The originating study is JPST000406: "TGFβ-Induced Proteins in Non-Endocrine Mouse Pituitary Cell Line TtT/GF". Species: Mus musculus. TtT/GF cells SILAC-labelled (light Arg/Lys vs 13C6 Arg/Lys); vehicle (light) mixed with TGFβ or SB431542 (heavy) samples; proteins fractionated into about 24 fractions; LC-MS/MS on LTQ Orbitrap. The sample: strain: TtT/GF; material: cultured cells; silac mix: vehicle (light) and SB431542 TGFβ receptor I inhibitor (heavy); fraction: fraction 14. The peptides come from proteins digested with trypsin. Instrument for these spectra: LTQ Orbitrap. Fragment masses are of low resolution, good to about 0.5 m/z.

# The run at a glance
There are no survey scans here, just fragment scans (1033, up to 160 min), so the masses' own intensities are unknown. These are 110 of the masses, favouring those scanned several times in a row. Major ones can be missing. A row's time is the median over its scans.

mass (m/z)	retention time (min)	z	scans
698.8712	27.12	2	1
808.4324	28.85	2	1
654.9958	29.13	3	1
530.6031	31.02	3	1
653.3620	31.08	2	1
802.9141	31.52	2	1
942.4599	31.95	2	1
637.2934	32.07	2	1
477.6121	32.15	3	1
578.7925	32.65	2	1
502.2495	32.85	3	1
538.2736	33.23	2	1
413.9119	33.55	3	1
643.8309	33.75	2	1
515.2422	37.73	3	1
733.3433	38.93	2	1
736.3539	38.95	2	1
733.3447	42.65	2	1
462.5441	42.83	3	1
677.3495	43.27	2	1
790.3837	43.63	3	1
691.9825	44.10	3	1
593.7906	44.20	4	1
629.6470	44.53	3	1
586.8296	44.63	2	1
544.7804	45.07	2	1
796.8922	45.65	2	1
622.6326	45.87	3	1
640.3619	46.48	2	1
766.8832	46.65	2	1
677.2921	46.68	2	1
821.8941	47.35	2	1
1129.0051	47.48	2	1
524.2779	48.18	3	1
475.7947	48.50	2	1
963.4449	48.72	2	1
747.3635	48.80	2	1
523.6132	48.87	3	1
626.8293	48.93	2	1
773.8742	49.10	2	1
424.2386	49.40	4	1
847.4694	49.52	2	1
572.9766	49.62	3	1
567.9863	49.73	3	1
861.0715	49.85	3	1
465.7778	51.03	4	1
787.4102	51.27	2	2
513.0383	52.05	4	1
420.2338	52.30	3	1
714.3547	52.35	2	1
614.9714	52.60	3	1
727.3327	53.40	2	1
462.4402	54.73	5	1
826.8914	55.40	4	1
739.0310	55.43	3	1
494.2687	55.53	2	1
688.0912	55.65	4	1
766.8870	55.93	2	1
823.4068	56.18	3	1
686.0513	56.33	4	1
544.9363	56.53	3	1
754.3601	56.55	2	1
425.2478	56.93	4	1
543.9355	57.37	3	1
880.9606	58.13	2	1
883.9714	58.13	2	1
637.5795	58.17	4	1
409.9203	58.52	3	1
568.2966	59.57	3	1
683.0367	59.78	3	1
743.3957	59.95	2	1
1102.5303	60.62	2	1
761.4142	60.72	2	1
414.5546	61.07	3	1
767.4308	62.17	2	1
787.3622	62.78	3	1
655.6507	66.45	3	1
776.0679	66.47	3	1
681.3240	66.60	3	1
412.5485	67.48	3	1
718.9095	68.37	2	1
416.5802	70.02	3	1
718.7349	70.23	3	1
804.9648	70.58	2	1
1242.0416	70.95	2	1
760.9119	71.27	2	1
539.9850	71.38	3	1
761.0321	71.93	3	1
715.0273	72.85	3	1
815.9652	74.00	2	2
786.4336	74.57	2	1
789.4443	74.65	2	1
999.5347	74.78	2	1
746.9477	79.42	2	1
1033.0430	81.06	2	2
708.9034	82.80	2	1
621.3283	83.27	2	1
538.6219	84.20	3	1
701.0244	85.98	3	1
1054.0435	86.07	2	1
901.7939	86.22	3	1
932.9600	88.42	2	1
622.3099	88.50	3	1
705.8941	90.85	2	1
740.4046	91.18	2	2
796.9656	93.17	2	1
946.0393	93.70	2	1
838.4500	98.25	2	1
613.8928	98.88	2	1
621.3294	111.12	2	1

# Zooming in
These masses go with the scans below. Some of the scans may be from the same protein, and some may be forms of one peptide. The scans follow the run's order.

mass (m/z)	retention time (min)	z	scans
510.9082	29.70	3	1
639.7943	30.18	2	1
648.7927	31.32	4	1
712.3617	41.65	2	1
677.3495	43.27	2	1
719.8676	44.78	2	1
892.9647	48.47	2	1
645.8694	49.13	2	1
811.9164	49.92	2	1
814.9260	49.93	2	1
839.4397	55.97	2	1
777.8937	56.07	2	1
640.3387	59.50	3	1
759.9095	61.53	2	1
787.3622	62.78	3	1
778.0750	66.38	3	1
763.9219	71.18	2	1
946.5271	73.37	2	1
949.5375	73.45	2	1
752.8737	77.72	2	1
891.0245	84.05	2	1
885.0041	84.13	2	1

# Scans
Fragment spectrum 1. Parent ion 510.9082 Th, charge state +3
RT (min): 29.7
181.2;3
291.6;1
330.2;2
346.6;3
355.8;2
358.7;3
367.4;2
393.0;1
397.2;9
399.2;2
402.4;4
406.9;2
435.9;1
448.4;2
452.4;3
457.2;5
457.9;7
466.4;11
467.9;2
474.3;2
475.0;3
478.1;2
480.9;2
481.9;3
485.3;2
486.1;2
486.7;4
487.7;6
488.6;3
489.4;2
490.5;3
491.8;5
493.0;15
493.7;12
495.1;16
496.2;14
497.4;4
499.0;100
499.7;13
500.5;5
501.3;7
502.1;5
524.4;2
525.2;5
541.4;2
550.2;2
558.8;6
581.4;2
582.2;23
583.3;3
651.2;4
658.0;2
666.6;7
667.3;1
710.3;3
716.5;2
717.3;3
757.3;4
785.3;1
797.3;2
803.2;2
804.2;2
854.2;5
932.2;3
Marked peaks:
181.2: y1 +R[+6.0201]
397.2: y3 +TD
525.2: y4 +Q
582.2: y5 +G
710.3: y6 +Q
797.3: y7 +S
399.2: y7^2+
651.2: y11^2+
466.4: b8-H2O^2+
495.1: b9-NH3^2+ or b9-H2O^2+
583.3: y5 isotope
Hits:
1. QTFHYGSQGQTDR[+6.0201] | high, 99%

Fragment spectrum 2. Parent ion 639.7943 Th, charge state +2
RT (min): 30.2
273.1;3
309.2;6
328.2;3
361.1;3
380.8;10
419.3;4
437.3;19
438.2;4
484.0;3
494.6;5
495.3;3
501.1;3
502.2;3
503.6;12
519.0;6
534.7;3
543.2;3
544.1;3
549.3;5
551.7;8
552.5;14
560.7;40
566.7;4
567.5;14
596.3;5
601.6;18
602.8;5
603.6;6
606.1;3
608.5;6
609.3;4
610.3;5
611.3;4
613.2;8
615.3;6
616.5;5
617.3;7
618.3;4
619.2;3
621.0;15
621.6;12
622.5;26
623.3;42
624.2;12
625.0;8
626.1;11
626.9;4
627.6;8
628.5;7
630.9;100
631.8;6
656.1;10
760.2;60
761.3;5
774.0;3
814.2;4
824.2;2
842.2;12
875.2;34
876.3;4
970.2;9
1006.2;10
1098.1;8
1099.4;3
Marked peaks:
623.3: y4
760.2: y5 +H
380.8: y5^2+
875.2: y6 +D
1006.2: y7 +M
503.6: y7^2+
560.7: y8^2+ +N
273.1: b3 +SAN
519.0: b5 +MD
656.1: b6 +H
842.2: b7 +W
970.2: b8 +Q
606.1: y4-NH3
501.1: b5-H2O
824.2: b7-H2O
630.9: precursor-H2O^2+
624.2: y4 isotope
761.3: y5 isotope
876.3: y6 isotope
Hits:
1. SANMDHWQQR[+6.0201] | high, 99%

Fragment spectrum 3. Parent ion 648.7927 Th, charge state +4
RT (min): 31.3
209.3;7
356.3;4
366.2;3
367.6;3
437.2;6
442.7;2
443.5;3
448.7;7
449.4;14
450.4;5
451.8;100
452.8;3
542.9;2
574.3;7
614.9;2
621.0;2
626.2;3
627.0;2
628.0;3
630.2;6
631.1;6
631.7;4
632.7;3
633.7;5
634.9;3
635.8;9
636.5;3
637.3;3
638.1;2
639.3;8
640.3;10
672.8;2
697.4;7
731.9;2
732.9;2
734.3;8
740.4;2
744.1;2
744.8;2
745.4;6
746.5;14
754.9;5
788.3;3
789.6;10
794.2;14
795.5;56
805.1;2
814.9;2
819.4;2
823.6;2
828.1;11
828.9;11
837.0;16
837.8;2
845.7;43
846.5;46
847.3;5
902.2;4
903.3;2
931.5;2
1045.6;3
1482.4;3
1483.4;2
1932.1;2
Marked peaks:
366.2: y3 +ANR[+6.0201]
437.2: y4 +A
574.3: y5 +H
734.3: y6 +C[+57.0215]
367.6: y6^2+
451.8: y8^2+ +PA
754.9: y14^2+
823.6: y15^2+ +H
1045.6: y20^2+
697.4: y20^3+
795.5: y22^3+ +FF
209.3: b2 +AH
356.3: b3 +F
744.8: b14^2+
845.7: b16^2+ +SD
837.0: b16-H2O^2+
746.5: y21^3+ or y14-NH3^2+
789.6: y22-H2O^3+ or b7
Hits:
1. AHFFTQGSAHSDTTSDPAC[+57.0215]HAANR[+6.0201] | high, 99%

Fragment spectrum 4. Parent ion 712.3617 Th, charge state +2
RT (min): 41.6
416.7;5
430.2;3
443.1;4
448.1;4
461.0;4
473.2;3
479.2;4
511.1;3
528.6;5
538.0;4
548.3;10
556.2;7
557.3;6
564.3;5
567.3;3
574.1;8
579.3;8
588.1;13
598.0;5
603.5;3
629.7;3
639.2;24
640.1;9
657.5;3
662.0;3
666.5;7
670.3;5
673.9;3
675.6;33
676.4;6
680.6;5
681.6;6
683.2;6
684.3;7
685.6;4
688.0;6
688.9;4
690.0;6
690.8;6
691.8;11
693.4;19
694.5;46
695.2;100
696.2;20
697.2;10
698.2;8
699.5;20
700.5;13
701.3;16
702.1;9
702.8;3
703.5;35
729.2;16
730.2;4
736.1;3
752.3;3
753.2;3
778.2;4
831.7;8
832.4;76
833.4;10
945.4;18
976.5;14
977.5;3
Marked peaks:
511.1: y4
598.0: y5 +S
695.2: y6 +P
832.4: y7 +H
945.4: y8 +I
588.1: y10^2+ +TE
479.2: b4
729.2: b6 +IH
579.3: y10-H2O^2+
461.0: b4-H2O
574.1: b5-H2O
564.3: a5
703.5: precursor-H2O^2+
696.2: y6 isotope
730.2: b6 isotope
833.4: y7 isotope
Hits:
1. FTTEIHPSC[+57.0215]VAR[+6.0201] | high, 99%

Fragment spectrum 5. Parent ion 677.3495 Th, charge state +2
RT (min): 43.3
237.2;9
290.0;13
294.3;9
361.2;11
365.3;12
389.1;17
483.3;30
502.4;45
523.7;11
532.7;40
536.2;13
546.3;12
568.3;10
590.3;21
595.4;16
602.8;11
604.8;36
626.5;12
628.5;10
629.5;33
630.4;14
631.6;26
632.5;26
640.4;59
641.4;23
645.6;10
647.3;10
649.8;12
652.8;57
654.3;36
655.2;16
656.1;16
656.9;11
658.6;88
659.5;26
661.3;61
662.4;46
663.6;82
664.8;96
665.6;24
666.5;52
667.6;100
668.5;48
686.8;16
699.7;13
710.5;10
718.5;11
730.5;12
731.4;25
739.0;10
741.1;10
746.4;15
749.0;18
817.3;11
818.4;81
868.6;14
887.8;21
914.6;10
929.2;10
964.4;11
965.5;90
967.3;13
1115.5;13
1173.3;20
Marked peaks:
294.3: y2 +LR[+6.0201]
365.3: y3 +A
502.4: y4 +H
731.4: y6 +TQ
818.4: y7 +S
965.5: y8 +F
483.3: y8^2+
532.7: y9^2+ +V
590.3: y10^2+ +D
290.0: b3 +SSD
389.1: b4 +V
536.2: b5 +F
361.2: a4
Hits:
1. SSDVFSTQHALR[+6.0201] | high, 99%

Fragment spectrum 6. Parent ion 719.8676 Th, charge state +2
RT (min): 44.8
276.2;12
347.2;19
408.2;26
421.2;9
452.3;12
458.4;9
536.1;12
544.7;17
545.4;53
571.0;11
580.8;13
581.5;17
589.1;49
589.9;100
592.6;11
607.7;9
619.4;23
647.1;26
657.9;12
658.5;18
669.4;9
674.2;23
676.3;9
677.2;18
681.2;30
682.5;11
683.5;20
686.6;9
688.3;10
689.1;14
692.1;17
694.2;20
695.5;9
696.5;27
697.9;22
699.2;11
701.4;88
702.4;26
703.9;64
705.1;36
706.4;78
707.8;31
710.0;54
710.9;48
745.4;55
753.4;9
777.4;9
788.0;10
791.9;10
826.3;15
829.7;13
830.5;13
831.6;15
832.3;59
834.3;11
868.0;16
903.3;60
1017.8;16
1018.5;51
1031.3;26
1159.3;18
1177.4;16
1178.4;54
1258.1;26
Marked peaks:
408.2: y3 +QVR[+6.0201]
545.4: y4 +H
658.5: y5 +L
745.4: y6 +S
832.3: y7 +S
903.3: y8 +A
452.3: y8^2+
1018.5: y9 +D
1178.4: y10 +C[+57.0215]
589.9: y10^2+
421.2: b3 +FIC[+57.0215]
536.1: b4 +D
694.2: b6 +AS
1031.3: b9 +SLH
1159.3: b10 +Q
589.1: b5-H2O
676.3: b6-H2O
Hits:
1. FIC[+57.0215]DASSLHQVR[+6.0201] | high, 99%

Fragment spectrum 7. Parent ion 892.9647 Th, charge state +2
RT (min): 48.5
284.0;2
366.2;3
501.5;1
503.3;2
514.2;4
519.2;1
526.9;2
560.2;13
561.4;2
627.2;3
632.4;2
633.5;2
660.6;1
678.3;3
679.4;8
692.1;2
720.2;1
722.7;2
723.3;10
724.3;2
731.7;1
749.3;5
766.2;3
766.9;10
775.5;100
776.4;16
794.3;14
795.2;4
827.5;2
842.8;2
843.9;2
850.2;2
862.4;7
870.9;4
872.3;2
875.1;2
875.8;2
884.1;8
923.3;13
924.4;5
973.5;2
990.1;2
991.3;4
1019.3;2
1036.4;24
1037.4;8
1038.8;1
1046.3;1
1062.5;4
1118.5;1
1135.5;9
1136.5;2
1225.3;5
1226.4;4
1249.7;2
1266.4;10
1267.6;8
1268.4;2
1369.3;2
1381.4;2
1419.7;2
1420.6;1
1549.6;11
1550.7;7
Marked peaks:
366.2: y3 +GQR[+6.0201]
503.3: y4 +H
560.2: y5 +G
723.3: y6 +Y
794.3: y7 +A
923.3: y8 +E
1036.4: y9 +I
1135.5: y10 +V
1266.4: y11 +M
1381.4: y12 +D
1549.6: y14 +PA
775.5: y14^2+
842.8: y15^2+ +K[+6.0201]
749.3: b7
862.4: b8 +I
991.3: b9 +E
1062.5: b10 +A
1419.7: b13 +YGH
884.1: precursor-H2O^2+
561.4: y5 isotope
724.3: y6 isotope
795.2: y7 isotope
924.4: y8 isotope
1037.4: y9 isotope
1136.5: y10 isotope
1267.6: y11 isotope
1420.6: b13 isotope
1550.7: y14 isotope
Hits:
1. TK[+6.0201]PADMVIEAYGHGQR[+6.0201] | high, 99%

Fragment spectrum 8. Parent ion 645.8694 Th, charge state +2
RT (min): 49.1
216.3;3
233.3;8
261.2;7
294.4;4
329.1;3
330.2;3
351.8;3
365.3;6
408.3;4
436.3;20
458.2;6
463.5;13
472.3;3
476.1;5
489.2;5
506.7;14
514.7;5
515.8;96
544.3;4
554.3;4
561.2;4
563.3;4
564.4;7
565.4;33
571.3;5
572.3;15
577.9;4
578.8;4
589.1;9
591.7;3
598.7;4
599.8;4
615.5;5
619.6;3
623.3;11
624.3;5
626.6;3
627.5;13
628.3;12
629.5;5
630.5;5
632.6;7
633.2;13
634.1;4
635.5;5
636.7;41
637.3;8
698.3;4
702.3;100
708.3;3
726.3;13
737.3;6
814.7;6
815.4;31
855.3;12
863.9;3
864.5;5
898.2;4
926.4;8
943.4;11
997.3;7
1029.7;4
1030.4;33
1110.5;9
Marked peaks:
365.3: y3 +ALR[+6.0201]
436.3: y4 +A
565.4: y5 +E
702.3: y6 +H
815.4: y7 +I
408.3: y7^2+
943.4: y8 +Q
472.3: y8^2+
1030.4: y9 +S
515.8: y9^2+
476.1: b4
589.1: b5 +I
726.3: b6 +H
855.3: b7 +E
926.4: b8 +A
997.3: b9 +A
1110.5: b10 +L
506.7: y9-H2O^2+
458.2: b4-H2O
571.3: b5-H2O
708.3: b6-H2O
233.3: a2
561.2: a5
698.3: a6
572.3: y10^2+ or b5-NH3
636.7: precursor-H2O^2+
Hits:
1. FLSQIHEAALR[+6.0201] | high, 99%

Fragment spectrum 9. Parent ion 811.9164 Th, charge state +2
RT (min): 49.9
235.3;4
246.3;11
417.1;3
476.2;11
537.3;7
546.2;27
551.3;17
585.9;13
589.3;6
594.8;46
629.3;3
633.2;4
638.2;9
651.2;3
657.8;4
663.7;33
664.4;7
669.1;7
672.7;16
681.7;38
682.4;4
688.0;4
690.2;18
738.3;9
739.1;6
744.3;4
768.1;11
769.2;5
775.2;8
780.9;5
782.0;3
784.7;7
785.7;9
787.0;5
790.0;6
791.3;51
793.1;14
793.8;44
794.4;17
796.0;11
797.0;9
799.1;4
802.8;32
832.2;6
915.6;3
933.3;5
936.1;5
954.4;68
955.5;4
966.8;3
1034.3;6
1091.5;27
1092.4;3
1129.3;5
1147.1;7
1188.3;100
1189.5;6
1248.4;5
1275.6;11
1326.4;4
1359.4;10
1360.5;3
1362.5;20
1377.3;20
Marked peaks:
246.3: y2 +AR
476.2: y4 +TE
589.3: y5 +L
690.2: y6 +T
791.3: y7 +T
954.4: y8 +Y
1091.5: y9 +H
546.2: y9^2+
1188.3: y10 +P
594.8: y10^2+
1275.6: y11 +S
638.2: y11^2+
1362.5: y12 +S
681.7: y12^2+
738.3: y13^2+ +L
669.1: b6
832.2: b7 +Y
933.3: b8 +T
1034.3: b9 +T
1248.4: b11 +LT
1377.3: b12 +E
585.9: y10-H2O^2+
417.1: b4-H2O
651.2: b6-H2O
1359.4: b12-H2O
802.8: precursor-H2O^2+
955.5: y8 isotope
1092.4: y9 isotope
1189.5: y10 isotope
1360.5: b12-H2O isotope
Hits:
1. FLSSPHYTTLTEAR | high, 99%

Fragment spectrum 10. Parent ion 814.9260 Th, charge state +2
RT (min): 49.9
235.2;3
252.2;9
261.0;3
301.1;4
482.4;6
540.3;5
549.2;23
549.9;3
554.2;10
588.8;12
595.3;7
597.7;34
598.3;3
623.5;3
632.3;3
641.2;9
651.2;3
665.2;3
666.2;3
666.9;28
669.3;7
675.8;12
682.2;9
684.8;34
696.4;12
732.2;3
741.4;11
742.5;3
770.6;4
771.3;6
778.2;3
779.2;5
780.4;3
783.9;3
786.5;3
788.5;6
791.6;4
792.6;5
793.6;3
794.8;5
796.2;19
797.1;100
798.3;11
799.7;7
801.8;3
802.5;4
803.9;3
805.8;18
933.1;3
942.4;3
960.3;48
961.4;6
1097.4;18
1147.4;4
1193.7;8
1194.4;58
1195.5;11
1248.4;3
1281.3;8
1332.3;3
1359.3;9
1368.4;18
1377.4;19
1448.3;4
Against scan 9, the neutral mass is about 6.02 Da heavier. Shared peaks include scan 9's b6, b8, b11 and b12. Shifted by that mass: that scan's y2 to 252.2, y5 to 595.3, y6 to 696.4, y7 to 797.1, y8 to 960.3.
Marked peaks:
252.2: y2 +AR[+6.0201]
595.3: y5 +LTE
696.4: y6 +T
797.1: y7 +T
960.3: y8 +Y
1097.4: y9 +H
549.2: y9^2+
1194.4: y10 +P
597.7: y10^2+
1281.3: y11 +S
1368.4: y12 +S
684.8: y12^2+
741.4: y13^2+ +L
261.0: b2 +FL
669.3: b6
933.1: b8 +YT
1147.4: b10 +TL
1248.4: b11 +T
1377.4: b12 +E
1448.3: b13 +A
779.2: y7-H2O
588.8: y10-H2O^2+
675.8: y12-H2O^2+
651.2: b6-H2O
1359.3: b12-H2O
641.2: a6 or y11^2+
805.8: precursor-H2O^2+
780.4: y7-H2O isotope
961.4: y8 isotope
1195.5: y10 isotope
Hits:
1. FLSSPHYTTLTEAR[+6.0201] | high, 99%

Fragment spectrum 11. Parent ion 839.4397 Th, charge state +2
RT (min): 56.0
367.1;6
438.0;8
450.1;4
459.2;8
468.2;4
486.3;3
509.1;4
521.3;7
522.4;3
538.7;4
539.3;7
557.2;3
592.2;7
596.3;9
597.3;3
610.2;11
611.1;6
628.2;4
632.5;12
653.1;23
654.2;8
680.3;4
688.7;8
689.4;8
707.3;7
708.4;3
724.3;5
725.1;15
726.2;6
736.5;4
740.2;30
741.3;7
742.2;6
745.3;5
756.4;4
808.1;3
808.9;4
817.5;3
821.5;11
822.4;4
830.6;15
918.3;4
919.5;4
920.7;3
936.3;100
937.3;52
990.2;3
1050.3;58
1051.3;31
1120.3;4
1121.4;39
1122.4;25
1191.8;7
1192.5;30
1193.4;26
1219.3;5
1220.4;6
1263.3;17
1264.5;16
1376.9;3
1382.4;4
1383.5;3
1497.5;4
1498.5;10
Marked peaks:
459.2: y3 +YDR[+6.0201]
596.3: y4 +H
653.1: y5 +G
740.2: y6 +S
936.3: y8 +PV
1050.3: y9 +N
1121.4: y10 +A
1192.5: y11 +A
1263.3: y12 +A
632.5: y12^2+
745.3: y14^2+ +IL
486.3: b5
557.2: b6 +A
628.2: b7 +A
1497.5: b15
918.3: y8-H2O
468.2: b5-H2O
539.3: b6-H2O
610.2: b7-H2O
724.3: b8-H2O
725.1: b8-NH3
830.6: precursor-H2O^2+
597.3: y4 isotope
654.2: y5 isotope
726.2: b8-NH3 isotope
741.3: y6 isotope
937.3: y8 isotope
1051.3: y9 isotope
1122.4: y10 isotope
1193.4: y11 isotope
Hits:
1. TSILAAANPVSGHYDR[+6.0201] | high, 99%

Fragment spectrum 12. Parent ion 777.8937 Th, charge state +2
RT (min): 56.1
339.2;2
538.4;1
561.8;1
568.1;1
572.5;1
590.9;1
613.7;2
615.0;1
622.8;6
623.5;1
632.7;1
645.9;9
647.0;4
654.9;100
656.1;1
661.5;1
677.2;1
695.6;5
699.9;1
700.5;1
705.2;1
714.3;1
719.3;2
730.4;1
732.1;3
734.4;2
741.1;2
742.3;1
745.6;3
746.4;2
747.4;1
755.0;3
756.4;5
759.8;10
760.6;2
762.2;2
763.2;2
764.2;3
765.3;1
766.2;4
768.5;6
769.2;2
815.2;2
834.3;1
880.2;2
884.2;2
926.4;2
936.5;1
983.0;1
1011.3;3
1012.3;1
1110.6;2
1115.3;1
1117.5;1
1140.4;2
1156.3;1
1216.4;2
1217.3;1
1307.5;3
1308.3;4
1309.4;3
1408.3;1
Marked peaks:
1011.3: y9
1140.4: y10 +E
1308.3: y12 +PA
654.9: y12^2+
732.1: b7
645.9: y12-H2O^2+
1012.3: y9 isotope
1309.4: y12 isotope
Hits:
1. FVPAEMGM[+15.9949]HTVSVK[+6.0201] | medium, 70%
2. FVPAEM[+15.9949]GMHTVSVK[+6.0201] | very low, 20%
The fragments leave the site open.

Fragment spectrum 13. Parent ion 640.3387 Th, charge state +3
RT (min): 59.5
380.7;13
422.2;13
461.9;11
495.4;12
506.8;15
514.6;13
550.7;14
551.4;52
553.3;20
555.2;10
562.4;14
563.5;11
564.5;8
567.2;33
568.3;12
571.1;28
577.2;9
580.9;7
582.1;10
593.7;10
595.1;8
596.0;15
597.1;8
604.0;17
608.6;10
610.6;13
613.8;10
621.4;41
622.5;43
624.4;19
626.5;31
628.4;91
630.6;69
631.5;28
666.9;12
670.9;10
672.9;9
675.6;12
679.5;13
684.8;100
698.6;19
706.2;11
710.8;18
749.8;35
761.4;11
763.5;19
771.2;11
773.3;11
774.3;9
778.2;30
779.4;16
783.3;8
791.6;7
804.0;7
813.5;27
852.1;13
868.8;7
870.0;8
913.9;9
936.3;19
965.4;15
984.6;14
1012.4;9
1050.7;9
Marked peaks:
422.2: y3 +QLR[+6.0201]
551.4: y4 +E
778.2: y6 +QV
936.3: y8 +SA
783.3: b6
571.1: b10^2+
684.8: b12^2+ +QV
749.8: b13^2+ +E
813.5: b14^2+ +Q
870.0: b15^2+ +L
779.4: y6 isotope
Hits:
1. ILC[+57.0215]HMQLSSAQVEQLR[+6.0201] | high, 99%

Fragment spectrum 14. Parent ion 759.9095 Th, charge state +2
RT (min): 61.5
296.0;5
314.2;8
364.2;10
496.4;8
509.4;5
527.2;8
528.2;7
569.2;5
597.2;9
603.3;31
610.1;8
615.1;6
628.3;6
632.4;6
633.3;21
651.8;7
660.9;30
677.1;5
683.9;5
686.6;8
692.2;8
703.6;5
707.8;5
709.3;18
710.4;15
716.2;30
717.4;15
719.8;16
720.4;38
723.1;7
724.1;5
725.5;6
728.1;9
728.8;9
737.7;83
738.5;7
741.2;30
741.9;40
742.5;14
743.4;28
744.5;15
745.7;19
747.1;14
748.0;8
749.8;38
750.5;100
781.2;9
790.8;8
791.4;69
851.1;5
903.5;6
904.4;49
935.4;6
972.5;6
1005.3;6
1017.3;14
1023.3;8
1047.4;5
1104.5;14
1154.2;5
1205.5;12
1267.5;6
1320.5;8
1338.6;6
Marked peaks:
496.4: y4
633.3: y5 +H
720.4: y6 +S
791.4: y7 +A
904.4: y8 +L
1017.3: y9 +L
509.4: y9^2+
1104.5: y10 +S
1205.5: y11 +T
603.3: y11^2+
660.9: y12^2+ +D
709.3: y13^2+ +P
615.1: b6
1023.3: b10
1267.5: b12 +ML
1338.6: b13 +A
296.0: b3-H2O
597.2: b6-H2O
781.2: b8-H2O
1005.3: b10-H2O
1320.5: y12 or b13-H2O
750.5: precursor-H2O^2+
Hits:
1. TPDTSLLASHMLAR[+6.0201] | high, 99%

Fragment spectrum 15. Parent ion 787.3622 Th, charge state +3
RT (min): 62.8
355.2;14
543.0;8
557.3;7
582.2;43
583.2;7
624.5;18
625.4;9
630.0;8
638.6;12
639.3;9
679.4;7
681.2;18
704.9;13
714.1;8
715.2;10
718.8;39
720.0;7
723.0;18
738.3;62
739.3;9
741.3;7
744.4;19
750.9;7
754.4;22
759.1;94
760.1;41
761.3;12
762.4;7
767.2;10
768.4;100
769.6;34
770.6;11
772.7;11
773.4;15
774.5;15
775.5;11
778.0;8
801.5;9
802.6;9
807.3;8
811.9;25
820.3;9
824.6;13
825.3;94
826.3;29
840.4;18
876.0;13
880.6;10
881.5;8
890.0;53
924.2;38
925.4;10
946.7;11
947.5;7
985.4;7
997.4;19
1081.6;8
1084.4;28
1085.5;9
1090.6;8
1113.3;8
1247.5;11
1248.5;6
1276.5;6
Marked peaks:
582.2: y4
681.2: y5 +V
738.3: y6 +G
825.3: y7 +S
924.2: y8 +V
1084.4: y9 +C[+57.0215]
1247.5: y10 +Y
624.5: y10^2+
801.5: y13^2+ +PEQ
759.1: b7
985.4: b9 +PE
1113.3: b10 +Q
557.3: b10^2+
1276.5: b11 +Y
638.6: b11^2+
718.8: b12^2+ +C[+57.0215]
768.4: b13^2+ +V
811.9: b14^2+ +S
840.4: b15^2+ +G
890.0: b16^2+ +V
946.7: b17^2+ +N
997.4: b18^2+ +T
1090.6: b19^2+ +W
807.3: y7-H2O
679.4: y11-H2O^2+
741.3: b7-H2O
583.2: y4 isotope
739.3: y6 isotope
760.1: b7 isotope
826.3: y7 isotope
925.4: y8 isotope
1085.5: y9 isotope
1248.5: y10 isotope
Hits:
1. FGSHC[+57.0215]GIPEQYC[+57.0215]VSGVNTWR[+6.0201] | high, 99%

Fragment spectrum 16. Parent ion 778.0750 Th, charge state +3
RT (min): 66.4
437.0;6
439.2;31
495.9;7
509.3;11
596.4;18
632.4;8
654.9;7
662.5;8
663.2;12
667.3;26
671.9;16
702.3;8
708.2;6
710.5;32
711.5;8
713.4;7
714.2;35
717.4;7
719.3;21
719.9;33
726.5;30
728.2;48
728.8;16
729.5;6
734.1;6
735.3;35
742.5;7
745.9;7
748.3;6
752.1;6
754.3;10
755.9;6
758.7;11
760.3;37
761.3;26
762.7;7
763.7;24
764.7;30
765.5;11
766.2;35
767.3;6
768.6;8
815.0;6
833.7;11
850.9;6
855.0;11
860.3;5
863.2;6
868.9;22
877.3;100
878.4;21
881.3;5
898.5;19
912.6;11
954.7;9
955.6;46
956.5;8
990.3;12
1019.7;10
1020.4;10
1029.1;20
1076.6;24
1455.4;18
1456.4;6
Marked peaks:
509.3: y4
596.4: y5 +S
667.3: y6 +A
877.3: y8 +PL
439.2: y8^2+
990.3: y9 +L
495.9: y9^2+
726.5: y13^2+
855.0: y15^2+ +QE
898.5: y16^2+ +S
955.6: y17^2+ +N
1029.1: y18^2+ +F
752.1: b7
881.3: b8 +E
671.9: b12^2+
1455.4: b13 +L
728.2: b13^2+
833.7: b15^2+ +PL
868.9: b16^2+ +A
912.6: b17^2+ +S
1076.6: b20^2+ +SQI
717.4: y13-H2O^2+
734.1: b7-H2O
735.3: b7-NH3
863.2: b8-H2O
719.3: b13-H2O^2+
663.2: b12-NH3^2+ or b12-H2O^2+
878.4: y8 isotope
1456.4: b13 isotope
Hits:
1. SSTFNSQEPHNILPLASSQIR[+6.0201] | high, 99%

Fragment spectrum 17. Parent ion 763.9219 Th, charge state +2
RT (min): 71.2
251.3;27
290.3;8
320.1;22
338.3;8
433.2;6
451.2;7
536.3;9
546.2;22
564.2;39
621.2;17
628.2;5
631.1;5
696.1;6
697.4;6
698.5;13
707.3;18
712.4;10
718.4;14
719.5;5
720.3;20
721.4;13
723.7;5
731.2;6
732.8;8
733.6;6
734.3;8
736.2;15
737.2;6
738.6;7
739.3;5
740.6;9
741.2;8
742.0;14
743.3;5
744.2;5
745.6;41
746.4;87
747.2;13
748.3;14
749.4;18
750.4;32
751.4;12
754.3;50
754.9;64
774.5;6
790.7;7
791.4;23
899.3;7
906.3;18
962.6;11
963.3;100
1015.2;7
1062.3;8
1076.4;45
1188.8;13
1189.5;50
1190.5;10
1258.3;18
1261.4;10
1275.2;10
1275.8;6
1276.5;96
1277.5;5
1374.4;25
Marked peaks:
628.2: y5
791.4: y6 +Y
906.3: y7 +D
963.3: y8 +G
1076.4: y9 +L
1189.5: y10 +L
1276.5: y11 +S
707.3: y12^2+ +H
451.2: b4
564.2: b5 +L
621.2: b6 +G
736.2: b7 +D
899.3: b8 +Y
1062.3: b9 +Y
1261.4: b11 +QA
631.1: b11^2+
433.2: b4-H2O
546.2: b5-H2O
536.3: a5
320.1: y3-NH3 or b3-H2O
754.9: precursor-H2O^2+
737.2: b7 isotope
1190.5: y10 isotope
1277.5: y11 isotope
Hits:
1. LHSLLGDYYQAIK[+6.0201] | high, 99%

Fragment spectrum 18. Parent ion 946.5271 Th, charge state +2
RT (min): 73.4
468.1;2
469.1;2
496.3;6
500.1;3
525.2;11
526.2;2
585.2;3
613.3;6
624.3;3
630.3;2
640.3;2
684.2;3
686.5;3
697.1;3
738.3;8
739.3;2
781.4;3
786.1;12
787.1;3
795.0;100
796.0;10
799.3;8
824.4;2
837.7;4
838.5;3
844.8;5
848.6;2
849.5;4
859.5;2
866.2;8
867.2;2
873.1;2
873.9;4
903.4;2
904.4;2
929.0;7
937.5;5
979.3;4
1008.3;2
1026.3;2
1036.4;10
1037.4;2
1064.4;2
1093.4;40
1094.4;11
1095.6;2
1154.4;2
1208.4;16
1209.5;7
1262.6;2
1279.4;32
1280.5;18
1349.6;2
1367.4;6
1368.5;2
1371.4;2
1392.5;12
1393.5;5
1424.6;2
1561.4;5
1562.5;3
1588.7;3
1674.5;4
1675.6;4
Marked peaks:
468.1: y4
525.2: y5 +G
624.3: y6 +V
738.3: y7 +N
866.2: y8 +Q
979.3: y9 +I
1036.4: y10 +G
1093.4: y11 +G
1208.4: y12 +D
1279.4: y13 +A
640.3: y13^2+
1392.5: y14 +I
1588.7: y16 +PV
795.0: y16^2+
500.1: b5
613.3: b6 +I
684.2: b7 +A
799.3: b8 +D
1026.3: b11 +GGI
1154.4: b12 +Q
1367.4: b14 +NV
1424.6: b15 +G
1561.4: b16 +H
1008.3: b11-H2O
1349.6: b14-H2O
585.2: a6
937.5: precursor-H2O^2+
526.2: y5 isotope
739.3: y7 isotope
867.2: y8 isotope
1037.4: y10 isotope
1094.4: y11 isotope
1209.5: y12 isotope
1280.5: y13 isotope
1368.5: b14 isotope
1393.5: y14 isotope
1562.5: b16 isotope
Hits:
1. FGVPVIADGGIQNVGHIAK | high, 99%

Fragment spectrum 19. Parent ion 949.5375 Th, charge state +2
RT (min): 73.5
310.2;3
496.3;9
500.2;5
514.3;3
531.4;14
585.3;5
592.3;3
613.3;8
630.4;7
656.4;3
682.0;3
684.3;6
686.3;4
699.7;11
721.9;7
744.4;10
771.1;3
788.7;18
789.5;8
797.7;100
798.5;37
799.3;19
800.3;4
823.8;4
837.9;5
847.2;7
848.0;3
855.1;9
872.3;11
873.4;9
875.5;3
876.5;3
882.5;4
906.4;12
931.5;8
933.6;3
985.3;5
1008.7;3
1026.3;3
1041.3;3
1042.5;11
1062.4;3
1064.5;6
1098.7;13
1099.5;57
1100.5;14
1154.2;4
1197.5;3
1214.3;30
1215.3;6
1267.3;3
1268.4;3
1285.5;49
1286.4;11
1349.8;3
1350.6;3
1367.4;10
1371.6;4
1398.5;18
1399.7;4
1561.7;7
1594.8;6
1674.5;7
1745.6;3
Relative to scan 18, this peptide measures about 6.02 Da heavier. The peaks in common include scan 18's b5, b7, b11, b14 and b16. Shifted by that mass: scan 18's y5 to 531.4, y6 to 630.4, y7 to 744.4, y8 to 872.3, y9 to 985.3.
Marked peaks:
531.4: y5
630.4: y6 +V
744.4: y7 +N
872.3: y8 +Q
985.3: y9 +I
1042.5: y10 +G
1099.5: y11 +G
1214.3: y12 +D
1285.5: y13 +A
1398.5: y14 +I
699.7: y14^2+
1594.8: y16 +PV
797.7: y16^2+
847.2: y17^2+ +V
500.2: b5
684.3: b7 +IA
1026.3: b11
1367.4: b14 +QNV
1561.7: b16 +GH
1674.5: b17 +I
1745.6: b18 +A
855.1: y8-NH3
1197.5: y12-NH3
788.7: y16-H2O^2+
1349.8: b14-H2O
585.3: a6
656.4: a7
1100.5: y11 isotope
1215.3: y12 isotope
1286.4: y13 isotope
Hits:
1. FGVPVIADGGIQNVGHIAK[+6.0201] | high, 99%

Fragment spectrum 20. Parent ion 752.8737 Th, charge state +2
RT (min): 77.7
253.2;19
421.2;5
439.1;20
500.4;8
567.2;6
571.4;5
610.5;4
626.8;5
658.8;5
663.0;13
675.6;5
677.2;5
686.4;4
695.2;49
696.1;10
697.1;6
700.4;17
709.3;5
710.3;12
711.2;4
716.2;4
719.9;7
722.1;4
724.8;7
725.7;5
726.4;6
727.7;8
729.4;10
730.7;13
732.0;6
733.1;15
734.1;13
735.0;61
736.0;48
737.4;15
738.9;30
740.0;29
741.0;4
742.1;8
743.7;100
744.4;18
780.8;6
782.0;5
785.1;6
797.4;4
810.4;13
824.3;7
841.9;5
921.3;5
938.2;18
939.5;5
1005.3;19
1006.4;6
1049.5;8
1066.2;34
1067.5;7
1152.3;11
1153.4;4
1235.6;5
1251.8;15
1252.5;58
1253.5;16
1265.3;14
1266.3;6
Marked peaks:
500.4: y4
810.4: y6 +FY
938.2: y7 +Q
1066.2: y8 +Q
1252.5: y9 +W
626.8: y9^2+
253.2: b2 +DH
439.1: b3 +W
567.2: b4 +Q
695.2: b5 +Q
1005.3: b7 +FY
1152.3: b8 +F
1265.3: b9 +L
921.3: y7-NH3
1049.5: y8-NH3
1235.6: y9-NH3
421.2: b3-H2O
677.2: b5-H2O
824.3: b6-H2O
743.7: precursor-H2O^2+
696.1: b5 isotope
1006.4: b7 isotope
1153.4: b8 isotope
1253.5: y9 isotope
1266.3: b9 isotope
Hits:
1. DHWQQFYFLSK[+6.0201] | high, 99%

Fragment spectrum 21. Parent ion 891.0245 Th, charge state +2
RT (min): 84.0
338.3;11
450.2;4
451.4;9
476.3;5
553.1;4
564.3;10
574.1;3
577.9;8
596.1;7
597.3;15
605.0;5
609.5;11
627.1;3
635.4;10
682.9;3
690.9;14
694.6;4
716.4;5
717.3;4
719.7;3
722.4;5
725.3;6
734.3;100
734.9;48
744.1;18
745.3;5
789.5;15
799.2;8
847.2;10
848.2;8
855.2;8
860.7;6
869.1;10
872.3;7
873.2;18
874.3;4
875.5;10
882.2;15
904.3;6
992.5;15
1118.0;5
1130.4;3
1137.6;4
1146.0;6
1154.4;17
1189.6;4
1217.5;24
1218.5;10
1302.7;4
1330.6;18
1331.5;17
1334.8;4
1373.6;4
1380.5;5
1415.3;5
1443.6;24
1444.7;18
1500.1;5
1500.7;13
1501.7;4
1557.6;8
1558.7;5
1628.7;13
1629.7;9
Marked peaks:
338.3: y4
451.4: y5 +L
564.3: y6 +I
635.4: y7 +A
992.5: y10 +PFL
1154.4: y11 +R[+6.0201]
577.9: y11^2+
1380.5: y13 +PE
690.9: y13^2+
734.3: y14^2+ +S
627.1: b6
1217.5: b11
1330.6: b12 +I
1443.6: b13 +L
1500.7: b14 +G
1557.6: b15 +G
1628.7: b16 +A
1137.6: y11-NH3
1189.6: a11
1302.7: a12
882.2: precursor-H2O^2+
1218.5: b11 isotope
1331.5: b12 isotope
1444.7: b13 isotope
1501.7: b14 isotope
1558.7: b15 isotope
1629.7: b16 isotope
Hits:
1. ALESPER[+6.0201]PFLAILGGAK[+6.0201] | high, 99%

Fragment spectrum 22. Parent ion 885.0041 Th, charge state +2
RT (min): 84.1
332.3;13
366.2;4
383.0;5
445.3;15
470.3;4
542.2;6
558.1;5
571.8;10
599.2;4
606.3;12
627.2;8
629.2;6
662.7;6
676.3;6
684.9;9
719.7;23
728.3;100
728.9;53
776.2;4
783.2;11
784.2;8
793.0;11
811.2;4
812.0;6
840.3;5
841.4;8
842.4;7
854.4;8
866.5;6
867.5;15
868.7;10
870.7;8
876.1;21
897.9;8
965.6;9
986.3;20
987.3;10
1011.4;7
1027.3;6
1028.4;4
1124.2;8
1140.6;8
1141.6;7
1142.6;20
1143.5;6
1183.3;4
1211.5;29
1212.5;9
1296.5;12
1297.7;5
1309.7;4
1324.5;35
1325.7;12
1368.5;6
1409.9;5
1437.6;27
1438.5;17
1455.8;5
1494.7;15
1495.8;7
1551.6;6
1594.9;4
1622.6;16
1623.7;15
Against scan 21, this peptide measures about 12.04 Da lighter. Recurring here: that scan's b6. Shifted by that mass, divided by the ion's charge: that scan's y11 to 1142.6, y11^2+ to 571.8, y13 to 1368.5, y13^2+ to 684.9, y14^2+ to 728.3.
Marked peaks:
332.3: y4
558.1: y6 +IL
629.2: y7 +A
986.3: y10 +PFL
1142.6: y11 +R
571.8: y11^2+
1368.5: y13 +PE
684.9: y13^2+
1455.8: y14 +S
728.3: y14^2+
793.0: y15^2+ +E
627.2: b6
783.2: b7 +R
1027.3: b9 +PF
1140.6: b10 +L
1211.5: b11 +A
606.3: b11^2+
1324.5: b12 +I
1437.6: b13 +L
1494.7: b14 +G
1551.6: b15 +G
1622.6: b16 +A
383.0: b4-H2O
470.3: a5
599.2: a6
1296.5: a12
1594.9: a16
445.3: y5 or y9^2+
876.1: precursor-H2O^2+
987.3: y10 isotope
1028.4: b9 isotope
1141.6: b10 isotope
1143.5: y11 isotope
1212.5: b11 isotope
1325.7: b12 isotope
1438.5: b13 isotope
1495.8: b14 isotope
1623.7: b16 isotope
Hits:
1. ALESPERPFLAILGGAK | high, 99%

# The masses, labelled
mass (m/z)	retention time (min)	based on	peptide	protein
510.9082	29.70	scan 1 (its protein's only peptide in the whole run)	QTFHYGSQGQTDR[+6.0201]	Siae (rests on one peptide)
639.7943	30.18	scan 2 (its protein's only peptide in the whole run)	SANMDHWQQR[+6.0201]	Mat2b (rests on one peptide)
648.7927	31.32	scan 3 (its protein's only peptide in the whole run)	AHFFTQGSAHSDTTSDPAC[+57.0215]HAANR[+6.0201]	Arsa (rests on one peptide)
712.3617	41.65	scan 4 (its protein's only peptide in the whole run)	FTTEIHPSC[+57.0215]VAR[+6.0201]	Epha2 (rests on one peptide)
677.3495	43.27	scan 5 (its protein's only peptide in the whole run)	SSDVFSTQHALR[+6.0201]	Kif4 (rests on one peptide)
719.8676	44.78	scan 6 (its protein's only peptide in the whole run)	FIC[+57.0215]DASSLHQVR[+6.0201]	Taco1 (rests on one peptide)
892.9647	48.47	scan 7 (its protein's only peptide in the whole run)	TK[+6.0201]PADMVIEAYGHGQR[+6.0201]	Plpbp (rests on one peptide)
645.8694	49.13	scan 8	FLSQIHEAALR[+6.0201]	Myof
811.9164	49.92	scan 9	FLSSPHYTTLTEAR	Man2a1
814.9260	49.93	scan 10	FLSSPHYTTLTEAR[+6.0201]	Man2a1
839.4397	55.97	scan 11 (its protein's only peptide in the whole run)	TSILAAANPVSGHYDR[+6.0201]	Mcm6 (rests on one peptide)
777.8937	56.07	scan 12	FVPAEMGM[+15.9949]HTVSVK[+6.0201] (site uncertain)	Flna
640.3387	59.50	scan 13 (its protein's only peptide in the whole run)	ILC[+57.0215]HMQLSSAQVEQLR[+6.0201]	Tm9sf1 (rests on one peptide)
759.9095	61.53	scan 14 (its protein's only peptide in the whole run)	TPDTSLLASHMLAR[+6.0201]	Ptgfrn (rests on one peptide)
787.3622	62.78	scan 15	FGSHC[+57.0215]GIPEQYC[+57.0215]VSGVNTWR[+6.0201]	Myof
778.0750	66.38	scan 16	SSTFNSQEPHNILPLASSQIR[+6.0201]	Cog1
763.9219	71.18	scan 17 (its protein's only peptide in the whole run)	LHSLLGDYYQAIK[+6.0201]	Eif3l (rests on one peptide)
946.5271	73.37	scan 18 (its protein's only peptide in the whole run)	FGVPVIADGGIQNVGHIAK	Impdh2 (rests on one peptide)
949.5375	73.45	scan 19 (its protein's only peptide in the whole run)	FGVPVIADGGIQNVGHIAK[+6.0201]	Impdh2 (rests on one peptide)
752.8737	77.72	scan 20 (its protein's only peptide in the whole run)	DHWQQFYFLSK[+6.0201]	Fbxo2 (rests on one peptide)
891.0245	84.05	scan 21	ALESPER[+6.0201]PFLAILGGAK[+6.0201]	Pgk1
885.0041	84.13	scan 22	ALESPERPFLAILGGAK	Pgk1

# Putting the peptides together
- Scans 8 and 15: 2 peptides of Myoferlin (Myof, Q69ZN7). These scans cover residues 716-726 and 1636-1655 of its 2048 residues.